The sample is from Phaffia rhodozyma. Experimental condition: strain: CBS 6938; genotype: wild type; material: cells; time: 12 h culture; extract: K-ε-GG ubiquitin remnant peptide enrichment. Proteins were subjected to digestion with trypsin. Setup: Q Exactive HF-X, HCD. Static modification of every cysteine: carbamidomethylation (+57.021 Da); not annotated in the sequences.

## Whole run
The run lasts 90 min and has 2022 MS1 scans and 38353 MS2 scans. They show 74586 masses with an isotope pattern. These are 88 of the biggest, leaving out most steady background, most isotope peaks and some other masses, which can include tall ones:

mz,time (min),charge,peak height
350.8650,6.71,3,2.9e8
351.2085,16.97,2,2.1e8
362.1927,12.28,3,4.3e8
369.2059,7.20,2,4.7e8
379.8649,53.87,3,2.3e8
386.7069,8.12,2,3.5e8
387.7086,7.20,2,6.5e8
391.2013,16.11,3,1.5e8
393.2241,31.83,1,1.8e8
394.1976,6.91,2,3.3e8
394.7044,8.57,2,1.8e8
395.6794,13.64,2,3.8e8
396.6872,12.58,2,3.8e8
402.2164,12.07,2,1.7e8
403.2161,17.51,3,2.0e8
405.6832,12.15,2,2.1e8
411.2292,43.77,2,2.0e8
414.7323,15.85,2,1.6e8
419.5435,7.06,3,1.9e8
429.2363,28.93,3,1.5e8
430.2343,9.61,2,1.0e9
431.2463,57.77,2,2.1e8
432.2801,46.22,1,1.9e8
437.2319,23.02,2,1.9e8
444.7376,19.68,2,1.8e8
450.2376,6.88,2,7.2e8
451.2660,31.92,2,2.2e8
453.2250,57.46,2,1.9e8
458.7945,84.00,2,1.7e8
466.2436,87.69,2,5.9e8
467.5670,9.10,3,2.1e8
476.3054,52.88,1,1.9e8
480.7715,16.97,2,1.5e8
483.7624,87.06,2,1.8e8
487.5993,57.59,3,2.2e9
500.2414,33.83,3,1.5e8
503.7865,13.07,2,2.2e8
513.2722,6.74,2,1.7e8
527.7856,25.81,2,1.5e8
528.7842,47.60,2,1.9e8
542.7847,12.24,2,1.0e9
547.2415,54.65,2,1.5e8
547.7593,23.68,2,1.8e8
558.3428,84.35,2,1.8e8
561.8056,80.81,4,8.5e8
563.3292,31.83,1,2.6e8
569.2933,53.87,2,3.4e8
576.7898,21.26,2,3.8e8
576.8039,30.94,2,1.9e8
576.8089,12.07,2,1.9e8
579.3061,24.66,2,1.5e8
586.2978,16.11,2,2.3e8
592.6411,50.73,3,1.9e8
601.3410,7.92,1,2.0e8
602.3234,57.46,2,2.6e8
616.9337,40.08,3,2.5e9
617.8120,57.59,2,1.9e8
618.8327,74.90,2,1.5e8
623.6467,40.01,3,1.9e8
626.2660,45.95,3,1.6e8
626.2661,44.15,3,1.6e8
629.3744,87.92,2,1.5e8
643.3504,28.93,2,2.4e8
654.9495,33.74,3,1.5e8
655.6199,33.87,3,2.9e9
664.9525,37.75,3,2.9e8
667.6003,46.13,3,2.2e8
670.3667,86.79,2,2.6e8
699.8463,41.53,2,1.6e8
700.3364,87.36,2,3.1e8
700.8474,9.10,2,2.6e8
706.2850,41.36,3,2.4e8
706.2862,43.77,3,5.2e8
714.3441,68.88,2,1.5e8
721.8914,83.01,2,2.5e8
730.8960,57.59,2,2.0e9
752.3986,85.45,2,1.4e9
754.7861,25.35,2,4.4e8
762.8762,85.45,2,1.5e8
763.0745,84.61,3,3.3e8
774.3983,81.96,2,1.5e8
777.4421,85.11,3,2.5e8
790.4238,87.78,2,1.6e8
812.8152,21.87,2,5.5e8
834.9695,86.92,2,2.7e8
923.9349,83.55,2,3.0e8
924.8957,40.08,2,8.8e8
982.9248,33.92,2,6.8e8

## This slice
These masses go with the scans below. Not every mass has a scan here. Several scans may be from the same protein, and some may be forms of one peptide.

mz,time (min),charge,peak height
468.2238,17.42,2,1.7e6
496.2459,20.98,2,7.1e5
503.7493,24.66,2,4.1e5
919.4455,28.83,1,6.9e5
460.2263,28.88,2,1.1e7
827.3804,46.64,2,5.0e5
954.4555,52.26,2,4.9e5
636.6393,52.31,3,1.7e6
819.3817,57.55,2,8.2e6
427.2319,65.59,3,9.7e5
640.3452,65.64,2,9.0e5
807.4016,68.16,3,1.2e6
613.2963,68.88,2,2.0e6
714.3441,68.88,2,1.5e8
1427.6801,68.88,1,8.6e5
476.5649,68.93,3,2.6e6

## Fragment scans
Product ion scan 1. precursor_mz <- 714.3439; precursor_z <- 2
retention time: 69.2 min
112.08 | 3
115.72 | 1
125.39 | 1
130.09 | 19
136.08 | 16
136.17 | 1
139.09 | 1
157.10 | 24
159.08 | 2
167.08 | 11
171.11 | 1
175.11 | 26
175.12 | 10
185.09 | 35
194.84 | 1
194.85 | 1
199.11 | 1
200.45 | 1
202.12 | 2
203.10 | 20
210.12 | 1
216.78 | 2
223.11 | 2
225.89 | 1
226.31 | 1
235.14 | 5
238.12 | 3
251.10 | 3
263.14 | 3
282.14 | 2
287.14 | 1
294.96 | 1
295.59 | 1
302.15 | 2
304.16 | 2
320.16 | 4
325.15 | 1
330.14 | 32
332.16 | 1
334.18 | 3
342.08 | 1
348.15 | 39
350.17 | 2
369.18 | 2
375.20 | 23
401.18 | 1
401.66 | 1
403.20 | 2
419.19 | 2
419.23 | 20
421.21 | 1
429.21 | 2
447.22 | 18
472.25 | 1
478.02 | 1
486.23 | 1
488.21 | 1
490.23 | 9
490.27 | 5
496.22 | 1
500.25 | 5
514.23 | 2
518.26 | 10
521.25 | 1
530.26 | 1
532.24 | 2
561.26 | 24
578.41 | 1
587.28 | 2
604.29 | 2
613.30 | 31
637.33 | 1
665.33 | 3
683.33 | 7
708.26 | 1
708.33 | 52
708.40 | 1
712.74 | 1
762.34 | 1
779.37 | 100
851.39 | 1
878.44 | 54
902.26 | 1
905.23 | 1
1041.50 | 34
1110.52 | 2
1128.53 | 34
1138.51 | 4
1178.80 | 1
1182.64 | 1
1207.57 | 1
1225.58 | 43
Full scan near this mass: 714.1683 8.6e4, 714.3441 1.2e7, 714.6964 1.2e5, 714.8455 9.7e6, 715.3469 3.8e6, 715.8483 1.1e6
Ion assignments: 175.12 y1 +R | 304.16 y2 +E | 375.20 y3 +A | 490.23 y4 +D | 561.26 y5 +A | 708.33 y6 +F | 779.37 y7 +A | 878.44 y8 +V | 1041.50 y9 +Y | 521.25 y9++ | 1128.53 y10 +S | 1225.58 y11 +P | 613.30 y11++ | 203.10 b2 +TT | 287.14 y2-NH3 | 762.34 y7-NH3 | 1110.52 y10-H2O | 1207.57 y11-H2O | 604.29 y11-H2O++ | 185.09 b2-H2O | 282.14 b3-H2O | 369.18 b4-H2O | 532.24 b5-H2O | 175.11 a2 | 171.11 VA internal | 199.11 TP internal | 223.11 SY-CO internal | 235.14 YV-CO internal | 251.10 SY internal | 263.14 YV internal | 330.14 PSY-H2O internal | 332.16 SYV-H2O internal | 334.18 YVA internal | 348.15 PSY internal | 350.17 SYV internal | 421.21 SYVA internal | 447.22 PSYV internal | 518.26 PSYVA internal | 665.33 PSYVAF internal | 136.08 immonium Y
Putative peptide: TTPSYVAFADAER (prob. 99%)
From: non-chaperonin molecular chaperone ATPase (A0A0F7ST05, Phaffia rhodozyma)

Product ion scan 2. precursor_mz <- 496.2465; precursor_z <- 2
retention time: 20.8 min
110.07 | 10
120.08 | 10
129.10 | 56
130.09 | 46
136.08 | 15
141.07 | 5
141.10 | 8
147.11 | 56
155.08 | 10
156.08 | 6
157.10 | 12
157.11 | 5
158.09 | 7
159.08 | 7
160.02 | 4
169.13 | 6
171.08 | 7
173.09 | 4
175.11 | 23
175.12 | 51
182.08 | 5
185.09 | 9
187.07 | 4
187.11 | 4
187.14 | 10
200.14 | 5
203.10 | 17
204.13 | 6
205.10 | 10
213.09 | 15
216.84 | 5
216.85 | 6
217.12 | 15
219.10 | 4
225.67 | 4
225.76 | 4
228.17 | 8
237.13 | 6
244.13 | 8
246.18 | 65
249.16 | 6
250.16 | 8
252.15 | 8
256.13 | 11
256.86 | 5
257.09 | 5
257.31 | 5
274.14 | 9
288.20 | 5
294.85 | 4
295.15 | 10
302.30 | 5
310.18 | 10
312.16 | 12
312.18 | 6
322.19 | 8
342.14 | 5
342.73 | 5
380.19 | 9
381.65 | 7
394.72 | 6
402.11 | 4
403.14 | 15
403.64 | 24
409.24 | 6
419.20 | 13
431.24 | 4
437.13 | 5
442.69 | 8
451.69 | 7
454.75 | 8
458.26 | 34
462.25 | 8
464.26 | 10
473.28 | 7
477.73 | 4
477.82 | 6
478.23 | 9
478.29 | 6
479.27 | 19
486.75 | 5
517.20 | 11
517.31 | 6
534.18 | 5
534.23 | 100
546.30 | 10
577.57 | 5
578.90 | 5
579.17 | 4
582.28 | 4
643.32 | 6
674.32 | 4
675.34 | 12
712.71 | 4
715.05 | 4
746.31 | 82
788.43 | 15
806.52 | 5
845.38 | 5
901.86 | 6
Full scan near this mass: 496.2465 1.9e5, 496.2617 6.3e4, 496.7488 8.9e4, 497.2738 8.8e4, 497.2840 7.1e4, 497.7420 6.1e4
Ion assignments: 147.11 y1 +K | 246.18 y2 +V | 458.26 y4 +PD | 419.20 b3 +RFD | 534.23 b4 +D | 746.31 b6 +PD | 845.38 b7 +V | 129.10 y1-H2O | 130.09 y1-NH3 | 228.17 y2-H2O | 517.20 b4-NH3 | 312.16 PDV internal | 120.08 immonium F
Putative peptide: RFDDPDVK (prob. 85%)
From: non-chaperonin molecular chaperone ATPase (A0A0F7ST05, Phaffia rhodozyma)

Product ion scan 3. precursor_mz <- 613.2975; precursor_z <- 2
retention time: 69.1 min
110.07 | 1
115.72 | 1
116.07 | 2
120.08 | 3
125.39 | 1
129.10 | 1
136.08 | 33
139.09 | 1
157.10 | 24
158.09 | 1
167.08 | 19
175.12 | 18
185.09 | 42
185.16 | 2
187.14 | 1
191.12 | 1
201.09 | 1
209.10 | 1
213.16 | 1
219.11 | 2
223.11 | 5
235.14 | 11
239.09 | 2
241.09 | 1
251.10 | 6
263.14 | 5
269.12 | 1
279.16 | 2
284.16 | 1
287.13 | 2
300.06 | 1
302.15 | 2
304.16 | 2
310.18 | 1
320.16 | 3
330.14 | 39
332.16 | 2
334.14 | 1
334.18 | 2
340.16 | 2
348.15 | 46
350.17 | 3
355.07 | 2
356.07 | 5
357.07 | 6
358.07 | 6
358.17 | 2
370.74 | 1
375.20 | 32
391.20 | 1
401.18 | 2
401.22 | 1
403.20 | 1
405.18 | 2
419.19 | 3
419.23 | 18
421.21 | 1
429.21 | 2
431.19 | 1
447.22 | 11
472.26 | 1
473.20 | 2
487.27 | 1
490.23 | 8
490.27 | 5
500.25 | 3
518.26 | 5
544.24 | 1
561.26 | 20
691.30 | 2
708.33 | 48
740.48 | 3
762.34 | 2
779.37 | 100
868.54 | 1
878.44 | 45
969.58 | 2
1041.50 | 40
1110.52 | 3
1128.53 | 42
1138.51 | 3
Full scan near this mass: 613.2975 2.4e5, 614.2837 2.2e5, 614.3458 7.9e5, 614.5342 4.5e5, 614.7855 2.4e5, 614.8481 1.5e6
Relative to scan 1, this peptide measures about 202.09 Da lighter. The two peak together, so the shorter may have broken off the longer in the ion source. The peaks in common include scan 1's y3, y4, y5, y6, y7, y8, y9 and y10.
Ion assignments: 175.12 y1 +R | 304.16 y2 +E | 375.20 y3 +A | 490.23 y4 +D | 561.26 y5 +A | 708.33 y6 +F | 779.37 y7 +A | 878.44 y8 +V | 1041.50 y9 +Y | 1128.53 y10 +S | 185.09 b2 +PS | 348.15 b3 +Y | 447.22 b4 +V | 518.26 b5 +A | 158.09 y1-NH3 | 287.13 y2-NH3 | 358.17 y3-NH3 | 473.20 y4-NH3 | 544.24 y5-NH3 | 691.30 y6-NH3 | 762.34 y7-NH3 | 1110.52 y10-H2O | 167.08 b2-H2O | 330.14 b3-H2O | 429.21 b4-H2O | 500.25 b5-H2O | 157.10 a2 | 320.16 a3 | 419.23 a4 | 490.27 a5 | 191.12 AF-CO internal | 201.09 AE internal | 219.11 AF internal | 223.11 SY-CO internal | 235.14 YV-CO internal | 251.10 SY internal | 263.14 YV internal | 332.16 SYV-H2O internal | 334.14 FAD internal | 334.18 YVA internal | 350.17 SYV internal | 405.18 AFAD internal | 421.21 SYVA internal | 120.08 immonium F | 136.08 immonium Y
Putative peptide: PSYVAFADAER (prob. 99%)
From: non-chaperonin molecular chaperone ATPase (A0A0F7ST05, Phaffia rhodozyma)

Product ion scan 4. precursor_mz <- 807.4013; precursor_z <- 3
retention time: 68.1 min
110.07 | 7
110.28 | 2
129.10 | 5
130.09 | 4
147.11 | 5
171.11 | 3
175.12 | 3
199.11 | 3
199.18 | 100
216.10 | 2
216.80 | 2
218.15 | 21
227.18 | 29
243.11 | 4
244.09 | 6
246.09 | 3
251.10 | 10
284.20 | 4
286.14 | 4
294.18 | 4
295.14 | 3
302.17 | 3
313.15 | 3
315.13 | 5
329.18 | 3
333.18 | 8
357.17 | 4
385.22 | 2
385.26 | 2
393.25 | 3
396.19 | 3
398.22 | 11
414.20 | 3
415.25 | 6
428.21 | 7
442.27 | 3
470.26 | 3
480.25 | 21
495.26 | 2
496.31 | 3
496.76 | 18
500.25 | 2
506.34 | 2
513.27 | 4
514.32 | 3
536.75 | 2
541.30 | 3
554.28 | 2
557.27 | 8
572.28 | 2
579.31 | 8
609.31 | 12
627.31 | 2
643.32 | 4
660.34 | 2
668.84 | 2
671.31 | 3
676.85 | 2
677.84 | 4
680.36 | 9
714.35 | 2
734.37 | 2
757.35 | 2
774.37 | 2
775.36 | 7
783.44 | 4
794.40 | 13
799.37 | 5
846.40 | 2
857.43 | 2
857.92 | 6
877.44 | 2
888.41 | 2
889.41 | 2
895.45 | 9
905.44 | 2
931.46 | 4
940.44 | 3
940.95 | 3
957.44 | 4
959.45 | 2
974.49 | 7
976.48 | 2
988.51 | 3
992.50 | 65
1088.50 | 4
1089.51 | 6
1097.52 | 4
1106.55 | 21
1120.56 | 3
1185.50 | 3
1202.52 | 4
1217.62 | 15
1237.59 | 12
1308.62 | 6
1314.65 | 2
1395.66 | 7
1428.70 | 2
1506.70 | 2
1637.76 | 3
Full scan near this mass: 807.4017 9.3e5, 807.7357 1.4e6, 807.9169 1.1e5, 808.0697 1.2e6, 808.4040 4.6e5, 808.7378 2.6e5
Ion assignments: 147.11 y1 +K | 218.15 y2 +A | 333.18 y3 +D | 480.25 y4 +F | 579.31 y5 +V | 680.36 y6 +T | 794.40 y7 +N | 895.45 y8 +T | 992.50 y9 +P | 496.76 y9++ | 1106.55 y10 +N | 1237.59 y11 +M | 1308.62 y12 +A | 1395.66 y13 +S | 1637.76 y15 +NQ | 1097.52 y20++ | 227.18 b2 +LI | 284.20 b3 +G | 470.26 b5 +DA | 541.30 b6 +A | 783.44 b7 +K[GG] | 513.27 b9++ +NQ | 1314.65 b12 +SAM | 1428.70 b13 +N | 129.10 y1-H2O | 130.09 y1-NH3 | 877.44 y8-H2O | 974.49 y9-H2O | 1506.70 y14-NH3 | 1088.50 y20-H2O++ | 199.18 a2 | 442.27 a5 | 171.11 IG internal | 199.11 PT internal | 216.10 QS internal | 243.11 NQ internal | 244.09 GDA internal | 246.09 MN internal | 286.14 IGD internal | 295.14 NPT-H2O internal | 313.15 NPT internal | 315.13 GDAA internal | 357.17 IGDA internal | 385.22 AAK[GG] internal | 414.20 PTNT internal | 500.25 DAAK[GG] internal | 572.28 K[GG]NQS internal | 660.34 PTNTVF internal
Putative peptide: LIGDAAK[GG]NQSAMNPTNTVFDAK (prob. 99%)
From: non-chaperonin molecular chaperone ATPase (A0A0F7ST05, Phaffia rhodozyma)

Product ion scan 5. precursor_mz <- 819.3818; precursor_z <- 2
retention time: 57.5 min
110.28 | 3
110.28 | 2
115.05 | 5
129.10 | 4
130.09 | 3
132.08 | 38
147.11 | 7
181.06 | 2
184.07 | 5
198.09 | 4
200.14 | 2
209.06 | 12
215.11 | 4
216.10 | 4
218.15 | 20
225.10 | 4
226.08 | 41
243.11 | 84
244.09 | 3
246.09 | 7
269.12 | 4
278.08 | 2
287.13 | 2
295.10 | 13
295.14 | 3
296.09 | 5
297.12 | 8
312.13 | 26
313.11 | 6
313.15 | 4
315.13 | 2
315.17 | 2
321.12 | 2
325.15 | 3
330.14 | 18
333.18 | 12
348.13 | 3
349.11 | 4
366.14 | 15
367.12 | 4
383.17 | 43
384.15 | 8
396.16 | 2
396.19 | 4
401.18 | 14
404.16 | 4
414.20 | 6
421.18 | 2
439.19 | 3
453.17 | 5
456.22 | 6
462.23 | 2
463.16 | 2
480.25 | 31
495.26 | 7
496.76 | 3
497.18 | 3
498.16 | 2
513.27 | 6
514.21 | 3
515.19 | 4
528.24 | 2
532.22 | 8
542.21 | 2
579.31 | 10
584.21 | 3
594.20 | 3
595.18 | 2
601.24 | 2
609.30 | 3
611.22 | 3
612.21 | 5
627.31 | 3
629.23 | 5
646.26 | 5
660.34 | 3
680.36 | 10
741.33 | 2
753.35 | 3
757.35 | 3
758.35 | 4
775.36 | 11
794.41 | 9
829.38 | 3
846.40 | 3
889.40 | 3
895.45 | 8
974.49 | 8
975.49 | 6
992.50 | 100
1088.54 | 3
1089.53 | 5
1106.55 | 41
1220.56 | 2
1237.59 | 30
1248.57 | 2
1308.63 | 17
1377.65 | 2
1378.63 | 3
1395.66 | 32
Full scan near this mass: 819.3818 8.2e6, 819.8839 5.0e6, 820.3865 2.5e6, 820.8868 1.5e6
Against scan 4, this peptide measures about 782.43 Da lighter. The peaks in common include that scan's y7, y8, y9, y9++, y10, y11, y12 and y13. Moved by the same mass: scan 4's b12 to 532.22 (b5 here), b13 to 646.26 (b6 here).
Ion assignments: 147.11 y1 +K | 218.15 y2 +A | 333.18 y3 +D | 480.25 y4 +F | 579.31 y5 +V | 680.36 y6 +T | 794.41 y7 +N | 895.45 y8 +T | 992.50 y9 +P | 496.76 y9++ | 1106.55 y10 +N | 1237.59 y11 +M | 1308.63 y12 +A | 1395.66 y13 +S | 243.11 b2 +NQ | 330.14 b3 +S | 401.18 b4 +A | 532.22 b5 +M | 646.26 b6 +N | 129.10 y1-H2O | 130.09 y1-NH3 | 200.14 y2-H2O | 315.17 y3-H2O | 462.23 y4-H2O | 974.49 y9-H2O | 975.49 y9-NH3 | 1088.54 y10-H2O | 1089.53 y10-NH3 | 1220.56 y11-NH3 | 1377.65 y13-H2O | 1378.63 y13-NH3 | 753.35 y14-H2O++ | 225.10 b2-H2O | 226.08 b2-NH3 | 312.13 b3-H2O | 313.11 b3-NH3 | 383.17 b4-H2O | 384.15 b4-NH3 | 514.21 b5-H2O | 515.19 b5-NH3 | 629.23 b6-NH3 | 215.11 a2 | 198.09 QS-H2O internal | 216.10 QS internal | 246.09 MN internal | 269.12 QSA-H2O internal | 287.13 QSA internal | 295.14 NPT-H2O internal | 313.15 NPT internal | 404.16 SAMN internal | 414.20 PTNT internal | 513.27 PTNTV internal | 660.34 PTNTVF internal
Putative peptide: NQSAMNPTNTVFDAK (prob. 99%)
From: non-chaperonin molecular chaperone ATPase (A0A0F7ST05, Phaffia rhodozyma)

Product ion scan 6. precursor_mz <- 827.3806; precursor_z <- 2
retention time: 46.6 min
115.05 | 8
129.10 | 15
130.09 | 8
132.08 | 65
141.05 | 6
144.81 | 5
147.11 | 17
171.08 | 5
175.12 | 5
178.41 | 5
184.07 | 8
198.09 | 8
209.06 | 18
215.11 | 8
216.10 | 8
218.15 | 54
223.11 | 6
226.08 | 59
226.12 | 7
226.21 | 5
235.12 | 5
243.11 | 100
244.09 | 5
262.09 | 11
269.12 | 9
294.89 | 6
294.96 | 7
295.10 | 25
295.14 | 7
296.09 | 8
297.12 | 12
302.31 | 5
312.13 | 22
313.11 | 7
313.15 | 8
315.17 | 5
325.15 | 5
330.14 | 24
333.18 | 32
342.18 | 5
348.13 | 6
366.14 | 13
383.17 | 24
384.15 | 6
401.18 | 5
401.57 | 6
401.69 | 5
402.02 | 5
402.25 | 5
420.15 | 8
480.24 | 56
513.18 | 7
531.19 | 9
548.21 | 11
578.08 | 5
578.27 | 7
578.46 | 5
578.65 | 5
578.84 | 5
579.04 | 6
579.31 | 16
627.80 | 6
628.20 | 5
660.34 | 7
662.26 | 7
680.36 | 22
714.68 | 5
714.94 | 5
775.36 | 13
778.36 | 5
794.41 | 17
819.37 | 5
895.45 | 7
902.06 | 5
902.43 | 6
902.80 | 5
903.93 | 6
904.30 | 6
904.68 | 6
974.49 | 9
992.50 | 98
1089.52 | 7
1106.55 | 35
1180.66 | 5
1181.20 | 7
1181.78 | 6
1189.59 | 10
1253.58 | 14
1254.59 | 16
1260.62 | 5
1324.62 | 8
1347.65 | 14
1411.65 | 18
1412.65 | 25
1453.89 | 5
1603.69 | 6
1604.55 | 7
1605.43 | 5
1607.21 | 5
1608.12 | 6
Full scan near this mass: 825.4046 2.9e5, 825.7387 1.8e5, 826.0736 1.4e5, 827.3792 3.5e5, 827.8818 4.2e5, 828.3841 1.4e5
Relative to scan 5, this peptide measures about 16.00 Da heavier. Recurring here: scan 5's y3, y4, y5, y6, y7, y8, y9 and y10. Moved by the same mass: scan 5's b5 to 548.21, b6 to 662.26, y11 to 1253.58, y12 to 1324.62, y13 to 1411.65.
Ion assignments: 147.11 y1 +K | 218.15 y2 +A | 333.18 y3 +D | 480.24 y4 +F | 579.31 y5 +V | 680.36 y6 +T | 794.41 y7 +N | 895.45 y8 +T | 992.50 y9 +P | 1106.55 y10 +N | 1253.58 y11 +M[Oxidation] | 1324.62 y12 +A | 1411.65 y13 +S | 243.11 b2 +NQ | 330.14 b3 +S | 401.18 b4 +A | 548.21 b5 +M[Oxidation] | 662.26 b6 +N | 129.10 y1-H2O | 130.09 y1-NH3 | 315.17 y3-H2O | 974.49 y9-H2O | 1089.52 y10-NH3 | 1189.59 y11-CH4SO | 1260.62 y12-CH4SO | 1347.65 y13-CH4SO | 226.08 b2-NH3 | 312.13 b3-H2O | 313.11 b3-NH3 | 383.17 b4-H2O | 384.15 b4-NH3 | 531.19 b5-NH3 | 215.11 a2 | 198.09 QS-H2O internal | 216.10 QS internal | 262.09 M[Oxidation]N internal | 295.14 NPT-H2O internal | 313.15 NPT internal | 420.15 SAM[Oxidation]N internal | 660.34 PTNTVF internal | 1254.59 y11 isotope | 1412.65 y13 isotope
Putative peptide: NQSAM[Oxidation]NPTNTVFDAK (prob. 99%)
From: non-chaperonin molecular chaperone ATPase (A0A0F7ST05, Phaffia rhodozyma)

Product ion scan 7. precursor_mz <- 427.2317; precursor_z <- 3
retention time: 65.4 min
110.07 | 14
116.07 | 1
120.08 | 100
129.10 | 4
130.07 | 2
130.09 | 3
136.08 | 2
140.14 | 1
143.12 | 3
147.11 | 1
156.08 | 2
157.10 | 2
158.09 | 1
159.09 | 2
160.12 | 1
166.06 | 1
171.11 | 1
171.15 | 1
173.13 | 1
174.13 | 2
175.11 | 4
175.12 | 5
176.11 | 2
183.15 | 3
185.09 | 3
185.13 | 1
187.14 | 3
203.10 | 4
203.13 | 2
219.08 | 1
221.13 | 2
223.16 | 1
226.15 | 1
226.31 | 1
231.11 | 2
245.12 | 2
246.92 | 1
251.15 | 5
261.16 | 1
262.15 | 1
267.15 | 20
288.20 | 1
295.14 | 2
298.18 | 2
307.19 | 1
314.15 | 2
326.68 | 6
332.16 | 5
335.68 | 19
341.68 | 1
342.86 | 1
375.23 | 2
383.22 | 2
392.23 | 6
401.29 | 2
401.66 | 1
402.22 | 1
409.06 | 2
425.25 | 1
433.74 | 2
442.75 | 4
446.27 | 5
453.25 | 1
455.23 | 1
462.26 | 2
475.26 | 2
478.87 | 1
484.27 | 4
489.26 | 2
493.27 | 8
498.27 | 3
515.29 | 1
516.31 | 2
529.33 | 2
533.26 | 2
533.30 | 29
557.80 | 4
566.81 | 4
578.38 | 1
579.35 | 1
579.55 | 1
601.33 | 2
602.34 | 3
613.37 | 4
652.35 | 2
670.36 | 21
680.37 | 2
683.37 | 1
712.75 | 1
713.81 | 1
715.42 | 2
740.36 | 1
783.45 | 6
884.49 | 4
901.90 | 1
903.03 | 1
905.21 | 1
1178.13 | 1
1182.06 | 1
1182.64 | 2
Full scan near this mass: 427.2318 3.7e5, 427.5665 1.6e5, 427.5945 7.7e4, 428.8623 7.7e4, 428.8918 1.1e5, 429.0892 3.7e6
Ion assignments: 175.12 y1 +R | 262.15 y2 +S | 375.23 y3 +L | 446.27 y4 +A | 533.30 y5 +S | 670.36 y6 +H | 335.68 y6++ | 783.45 y7 +L | 392.23 y7++ | 884.49 y8 +T | 442.75 y8++ | 493.27 y9++ +T | 566.81 y10++ +F | 295.14 b2 +FF | 158.09 y1-NH3 | 245.12 y2-NH3 | 515.29 y5-H2O | 652.35 y6-H2O | 326.68 y6-H2O++ | 383.22 y7-H2O++ | 433.74 y8-H2O++ | 484.27 y9-H2O++ | 557.80 y10-H2O++ | 267.15 a2 | 175.11 TT-CO internal | 185.09 TT-H2O internal | 185.13 AL internal | 203.10 TT internal | 223.16 LH-CO internal | 251.15 LH internal | 453.25 TTLH internal | 110.07 immonium H | 120.08 immonium F
Putative peptide: FFTTLHSALSR (prob. 99%)
From: Probable bud23-protein involved in bud-site selection (A0A0F7SSH3, Phaffia rhodozyma)

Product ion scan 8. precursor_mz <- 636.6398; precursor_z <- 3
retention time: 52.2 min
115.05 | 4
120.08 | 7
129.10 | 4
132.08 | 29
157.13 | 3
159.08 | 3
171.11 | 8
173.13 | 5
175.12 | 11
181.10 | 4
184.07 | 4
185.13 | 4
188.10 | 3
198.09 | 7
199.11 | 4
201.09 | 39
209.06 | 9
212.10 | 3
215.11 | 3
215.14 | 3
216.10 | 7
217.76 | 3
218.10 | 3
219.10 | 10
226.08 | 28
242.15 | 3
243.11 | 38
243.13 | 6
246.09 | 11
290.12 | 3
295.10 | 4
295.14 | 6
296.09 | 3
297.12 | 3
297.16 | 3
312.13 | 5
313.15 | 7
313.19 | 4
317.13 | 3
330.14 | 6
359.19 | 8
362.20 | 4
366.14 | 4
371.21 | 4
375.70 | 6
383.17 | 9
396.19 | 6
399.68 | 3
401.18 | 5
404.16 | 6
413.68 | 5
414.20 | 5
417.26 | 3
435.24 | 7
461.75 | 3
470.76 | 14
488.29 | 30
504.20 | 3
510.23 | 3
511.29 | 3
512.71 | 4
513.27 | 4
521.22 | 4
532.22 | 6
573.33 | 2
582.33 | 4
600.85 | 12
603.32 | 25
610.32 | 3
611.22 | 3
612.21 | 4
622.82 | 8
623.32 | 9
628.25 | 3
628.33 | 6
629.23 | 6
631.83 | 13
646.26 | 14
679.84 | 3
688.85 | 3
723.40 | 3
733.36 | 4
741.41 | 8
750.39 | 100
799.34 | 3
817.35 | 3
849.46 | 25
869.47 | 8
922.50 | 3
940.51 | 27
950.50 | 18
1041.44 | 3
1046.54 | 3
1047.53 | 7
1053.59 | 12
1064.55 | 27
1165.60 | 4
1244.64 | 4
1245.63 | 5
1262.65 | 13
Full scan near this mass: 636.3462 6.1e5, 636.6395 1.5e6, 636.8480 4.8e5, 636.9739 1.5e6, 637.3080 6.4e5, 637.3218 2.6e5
Compared with scan 5, the neutral mass is about 270.15 Da heavier. Shared peaks include that scan's b2, b3, b4, b5 and b6. Moved by the same mass: that scan's y1 to 417.26 (y2 here), y2 to 488.29 (y3 here), y3 to 603.32 (y4 here), y4 to 750.39 (y5 here), y5 to 849.46 (y6 here).
Ion assignments: 175.12 y1 +R | 417.26 y2 +K[GG] | 488.29 y3 +A | 603.32 y4 +D | 750.39 y5 +F | 375.70 y5++ | 849.46 y6 +V | 950.50 y7 +T | 1064.55 y8 +N | 1165.60 y9 +T | 1262.65 y10 +P | 631.83 y10++ | 688.85 y11++ +N | 243.11 b2 +NQ | 330.14 b3 +S | 401.18 b4 +A | 532.22 b5 +M | 646.26 b6 +N | 733.36 y5-NH3 | 1046.54 y8-H2O | 1047.53 y8-NH3 | 1244.64 y10-H2O | 1245.63 y10-NH3 | 622.82 y10-H2O++ | 623.32 y10-NH3++ | 679.84 y11-H2O++ | 226.08 b2-NH3 | 312.13 b3-H2O | 383.17 b4-H2O | 628.25 b6-H2O | 629.23 b6-NH3 | 1041.44 b10-H2O | 215.11 a2 | 159.08 SA internal | 171.11 PT-CO internal | 181.10 PT-H2O internal | 188.10 QS-CO internal | 198.09 QS-H2O internal | 199.11 PT internal | 212.10 NP internal | 216.10 QS internal | 218.10 MN-CO internal | 246.09 MN internal | 290.12 SAM internal | 295.14 NPT-H2O internal | 313.15 NPT internal | 317.13 AMN internal | 404.16 SAMN internal | 414.20 PTNT internal | 513.27 PTNTV internal | 120.08 immonium F
Putative peptide: NQSAMNPTNTVFDAK[GG]R (prob. 99%)
From: non-chaperonin molecular chaperone ATPase (A0A0F7ST05, Phaffia rhodozyma)
Further peaks fit a co-eluting peptide: KETPATIQAIEA (2+), giving 219.10 y2 | 359.19 b3 | 628.33 b6 | 741.41 b7 | 869.47 b8 | 940.51 b9 | 1053.59 b10

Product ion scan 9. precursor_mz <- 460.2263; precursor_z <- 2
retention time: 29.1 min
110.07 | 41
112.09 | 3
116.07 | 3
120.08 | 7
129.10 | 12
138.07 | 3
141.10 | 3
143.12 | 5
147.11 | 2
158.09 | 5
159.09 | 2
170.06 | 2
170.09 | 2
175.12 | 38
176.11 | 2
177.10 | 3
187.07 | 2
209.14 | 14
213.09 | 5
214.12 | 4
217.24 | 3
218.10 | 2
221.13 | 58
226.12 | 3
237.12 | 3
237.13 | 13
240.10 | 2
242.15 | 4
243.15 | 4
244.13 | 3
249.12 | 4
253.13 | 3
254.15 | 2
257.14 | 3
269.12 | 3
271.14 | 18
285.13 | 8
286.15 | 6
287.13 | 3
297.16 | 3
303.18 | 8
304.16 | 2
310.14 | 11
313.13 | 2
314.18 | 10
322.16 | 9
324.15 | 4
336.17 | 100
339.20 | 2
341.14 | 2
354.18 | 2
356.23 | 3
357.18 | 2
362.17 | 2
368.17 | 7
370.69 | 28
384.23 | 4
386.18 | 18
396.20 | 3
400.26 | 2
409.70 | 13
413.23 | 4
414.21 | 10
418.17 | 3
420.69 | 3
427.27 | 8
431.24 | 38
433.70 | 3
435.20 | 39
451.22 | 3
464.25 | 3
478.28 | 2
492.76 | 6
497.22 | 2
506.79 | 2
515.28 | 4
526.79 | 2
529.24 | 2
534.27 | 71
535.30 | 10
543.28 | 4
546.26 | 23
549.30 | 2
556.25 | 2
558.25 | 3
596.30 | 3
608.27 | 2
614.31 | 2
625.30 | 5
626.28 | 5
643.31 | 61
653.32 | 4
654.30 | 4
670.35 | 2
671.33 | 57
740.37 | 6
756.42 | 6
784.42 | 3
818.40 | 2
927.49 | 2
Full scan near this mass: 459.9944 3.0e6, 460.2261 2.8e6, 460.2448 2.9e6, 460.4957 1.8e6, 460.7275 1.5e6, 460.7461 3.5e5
Ion assignments: 175.12 y1 +R | 304.16 y2 +E | 435.20 y3 +M | 534.27 y4 +V | 671.33 y5 +H | 336.17 y5++ | 818.40 y6 +F | 409.70 y6++ | 249.12 b2 +TF | 386.18 b3 +H | 158.09 y1-NH3 | 286.15 y2-H2O | 287.13 y2-NH3 | 418.17 y3-NH3 | 653.32 y5-H2O | 654.30 y5-NH3 | 368.17 b3-H2O | 221.13 a2 | 451.22 precursor-H2O++ | 209.14 HV-CO internal | 237.13 HV internal | 257.14 FH-CO internal | 285.13 FH internal | 497.22 HVME internal | 110.07 immonium H | 112.09 immonium R-NH3 | 120.08 immonium F
Putative peptide: TFHVMER (prob. 99%)
From: Predicted inosine-uridine preferring nucleoside hydrolase (A0A0F7SRL5, Phaffia rhodozyma)

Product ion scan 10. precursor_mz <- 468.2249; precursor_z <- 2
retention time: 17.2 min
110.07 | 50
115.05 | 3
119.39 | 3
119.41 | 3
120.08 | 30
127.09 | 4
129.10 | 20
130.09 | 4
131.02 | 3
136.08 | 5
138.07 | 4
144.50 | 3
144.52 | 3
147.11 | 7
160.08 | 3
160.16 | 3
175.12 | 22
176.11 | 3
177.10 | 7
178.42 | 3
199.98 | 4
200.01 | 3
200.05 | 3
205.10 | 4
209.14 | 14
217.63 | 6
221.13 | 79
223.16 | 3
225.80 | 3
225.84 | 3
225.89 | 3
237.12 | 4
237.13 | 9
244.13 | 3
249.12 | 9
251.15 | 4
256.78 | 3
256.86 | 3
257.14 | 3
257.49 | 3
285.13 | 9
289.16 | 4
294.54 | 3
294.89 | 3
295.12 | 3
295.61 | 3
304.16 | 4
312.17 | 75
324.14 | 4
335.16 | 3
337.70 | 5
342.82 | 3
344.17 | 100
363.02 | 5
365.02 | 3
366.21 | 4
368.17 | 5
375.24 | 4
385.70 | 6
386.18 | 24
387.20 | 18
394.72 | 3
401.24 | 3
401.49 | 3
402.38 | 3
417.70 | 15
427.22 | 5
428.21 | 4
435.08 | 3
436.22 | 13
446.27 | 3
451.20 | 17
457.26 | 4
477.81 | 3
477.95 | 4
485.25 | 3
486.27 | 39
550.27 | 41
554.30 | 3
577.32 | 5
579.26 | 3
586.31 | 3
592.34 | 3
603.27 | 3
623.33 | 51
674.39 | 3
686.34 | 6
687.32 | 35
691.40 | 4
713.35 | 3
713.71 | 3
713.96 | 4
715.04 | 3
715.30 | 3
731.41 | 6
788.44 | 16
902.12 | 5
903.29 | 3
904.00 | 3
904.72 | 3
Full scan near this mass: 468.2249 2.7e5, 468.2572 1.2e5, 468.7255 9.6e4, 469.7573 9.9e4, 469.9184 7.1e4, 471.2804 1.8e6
Relative to scan 9, the neutral mass is about 16.00 Da heavier. Shared peaks include scan 9's b2, b3, y1 and y2. Shifted by that mass, divided by the ion's charge: that scan's y3 to 451.20, y4 to 550.27, y5 to 687.32, y5++ to 344.17, y6++ to 417.70.
Ion assignments: 175.12 y1 +R | 304.16 y2 +E | 451.20 y3 +M[Oxidation] | 550.27 y4 +V | 687.32 y5 +H | 344.17 y5++ | 417.70 y6++ +F | 249.12 b2 +TF | 386.18 b3 +H | 485.25 b4 +V | 387.20 y3-CH4SO | 486.27 y4-CH4SO | 623.33 y5-CH4SO | 312.17 y5-CH4SO++ | 335.16 y5-H2O++ | 385.70 y6-CH4SO++ | 368.17 b3-H2O | 221.13 a2 | 457.26 a4 | 436.22 precursor-CH4SO++ | 209.14 HV-CO internal | 237.13 HV internal | 257.14 FH-CO internal | 285.13 FH internal | 110.07 immonium H | 120.08 immonium F
Putative peptide: TFHVM[Oxidation]ER (prob. 99%)
From: Predicted inosine-uridine preferring nucleoside hydrolase (A0A0F7SRL5, Phaffia rhodozyma)

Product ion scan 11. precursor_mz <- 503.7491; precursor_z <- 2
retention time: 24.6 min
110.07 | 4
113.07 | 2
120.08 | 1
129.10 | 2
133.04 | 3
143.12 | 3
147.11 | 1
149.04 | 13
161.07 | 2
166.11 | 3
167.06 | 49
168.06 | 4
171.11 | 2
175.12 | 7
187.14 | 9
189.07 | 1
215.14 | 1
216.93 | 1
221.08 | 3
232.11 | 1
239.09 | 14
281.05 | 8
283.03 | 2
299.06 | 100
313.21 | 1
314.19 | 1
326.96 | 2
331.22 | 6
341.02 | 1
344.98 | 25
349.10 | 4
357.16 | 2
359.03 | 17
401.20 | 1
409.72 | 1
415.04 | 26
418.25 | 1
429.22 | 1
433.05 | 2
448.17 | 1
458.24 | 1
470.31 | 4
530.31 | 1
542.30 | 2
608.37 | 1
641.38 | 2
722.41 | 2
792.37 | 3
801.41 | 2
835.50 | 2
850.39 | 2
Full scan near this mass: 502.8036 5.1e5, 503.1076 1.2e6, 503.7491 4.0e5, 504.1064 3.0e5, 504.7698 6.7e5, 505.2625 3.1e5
Ion assignments: 175.12 y1 +R | 331.22 y2 +R | 409.72 y6++ | 189.07 b2 +GM | 349.10 b3 +C | 448.17 b4 +V | 313.21 y2-H2O | 314.19 y2-NH3 | 429.22 y3-NH3 | 542.30 y4-NH3 | 641.38 y5-NH3 | 801.41 y6-NH3 | 401.20 y6-NH3++ | 161.07 a2 | 133.04 immonium C(cam)
Putative peptide: GMCVIDRR (prob. 90%)
From: Predicted inosine-uridine preferring nucleoside hydrolase (A0A0F7SRL5, Phaffia rhodozyma)

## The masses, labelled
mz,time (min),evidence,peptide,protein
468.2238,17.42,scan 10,TFHVM[Oxidation]ER,Predicted inosine-uridine preferring nucleoside hydrolase (A0A0F7SRL5)
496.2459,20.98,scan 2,RFDDPDVK,non-chaperonin molecular chaperone ATPase (A0A0F7ST05)
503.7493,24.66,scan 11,GMCVIDRR,Predicted inosine-uridine preferring nucleoside hydrolase (A0A0F7SRL5)
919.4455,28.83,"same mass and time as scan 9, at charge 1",TFHVMER,Predicted inosine-uridine preferring nucleoside hydrolase (A0A0F7SRL5)
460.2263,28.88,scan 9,TFHVMER,Predicted inosine-uridine preferring nucleoside hydrolase (A0A0F7SRL5)
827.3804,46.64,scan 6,NQSAM[Oxidation]NPTNTVFDAK,non-chaperonin molecular chaperone ATPase (A0A0F7ST05)
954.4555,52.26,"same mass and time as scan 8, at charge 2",NQSAMNPTNTVFDAK[GG]R,non-chaperonin molecular chaperone ATPase (A0A0F7ST05)
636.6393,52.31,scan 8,NQSAMNPTNTVFDAK[GG]R,non-chaperonin molecular chaperone ATPase (A0A0F7ST05)
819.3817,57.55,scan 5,NQSAMNPTNTVFDAK,non-chaperonin molecular chaperone ATPase (A0A0F7ST05)
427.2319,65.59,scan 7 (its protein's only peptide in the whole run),FFTTLHSALSR,Probable bud23-protein involved in bud-site selection (A0A0F7SSH3) (rests on one peptide)
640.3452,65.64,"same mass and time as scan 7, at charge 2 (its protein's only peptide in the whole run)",FFTTLHSALSR,Probable bud23-protein involved in bud-site selection (A0A0F7SSH3) (rests on one peptide)
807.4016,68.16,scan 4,LIGDAAK[GG]NQSAMNPTNTVFDAK,non-chaperonin molecular chaperone ATPase (A0A0F7ST05)
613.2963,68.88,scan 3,PSYVAFADAER,non-chaperonin molecular chaperone ATPase (A0A0F7ST05)
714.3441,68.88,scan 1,TTPSYVAFADAER,non-chaperonin molecular chaperone ATPase (A0A0F7ST05)
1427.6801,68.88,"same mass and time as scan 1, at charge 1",TTPSYVAFADAER,non-chaperonin molecular chaperone ATPase (A0A0F7ST05)
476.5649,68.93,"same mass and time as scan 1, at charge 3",TTPSYVAFADAER,non-chaperonin molecular chaperone ATPase (A0A0F7ST05)

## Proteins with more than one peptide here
- Scans 1, 2, 3, 4, 5, 6 and 8: 6 peptides of non-chaperonin molecular chaperone ATPase (A0A0F7ST05, Phaffia rhodozyma). These scans cover residues 41-76 and 81-88 of its 617 residues.
- Scans 9, 10 and 11: 2 peptides of Predicted inosine-uridine preferring nucleoside hydrolase (A0A0F7SRL5, Phaffia rhodozyma). These scans cover residues 51-57 and 317-324 of its 380 residues.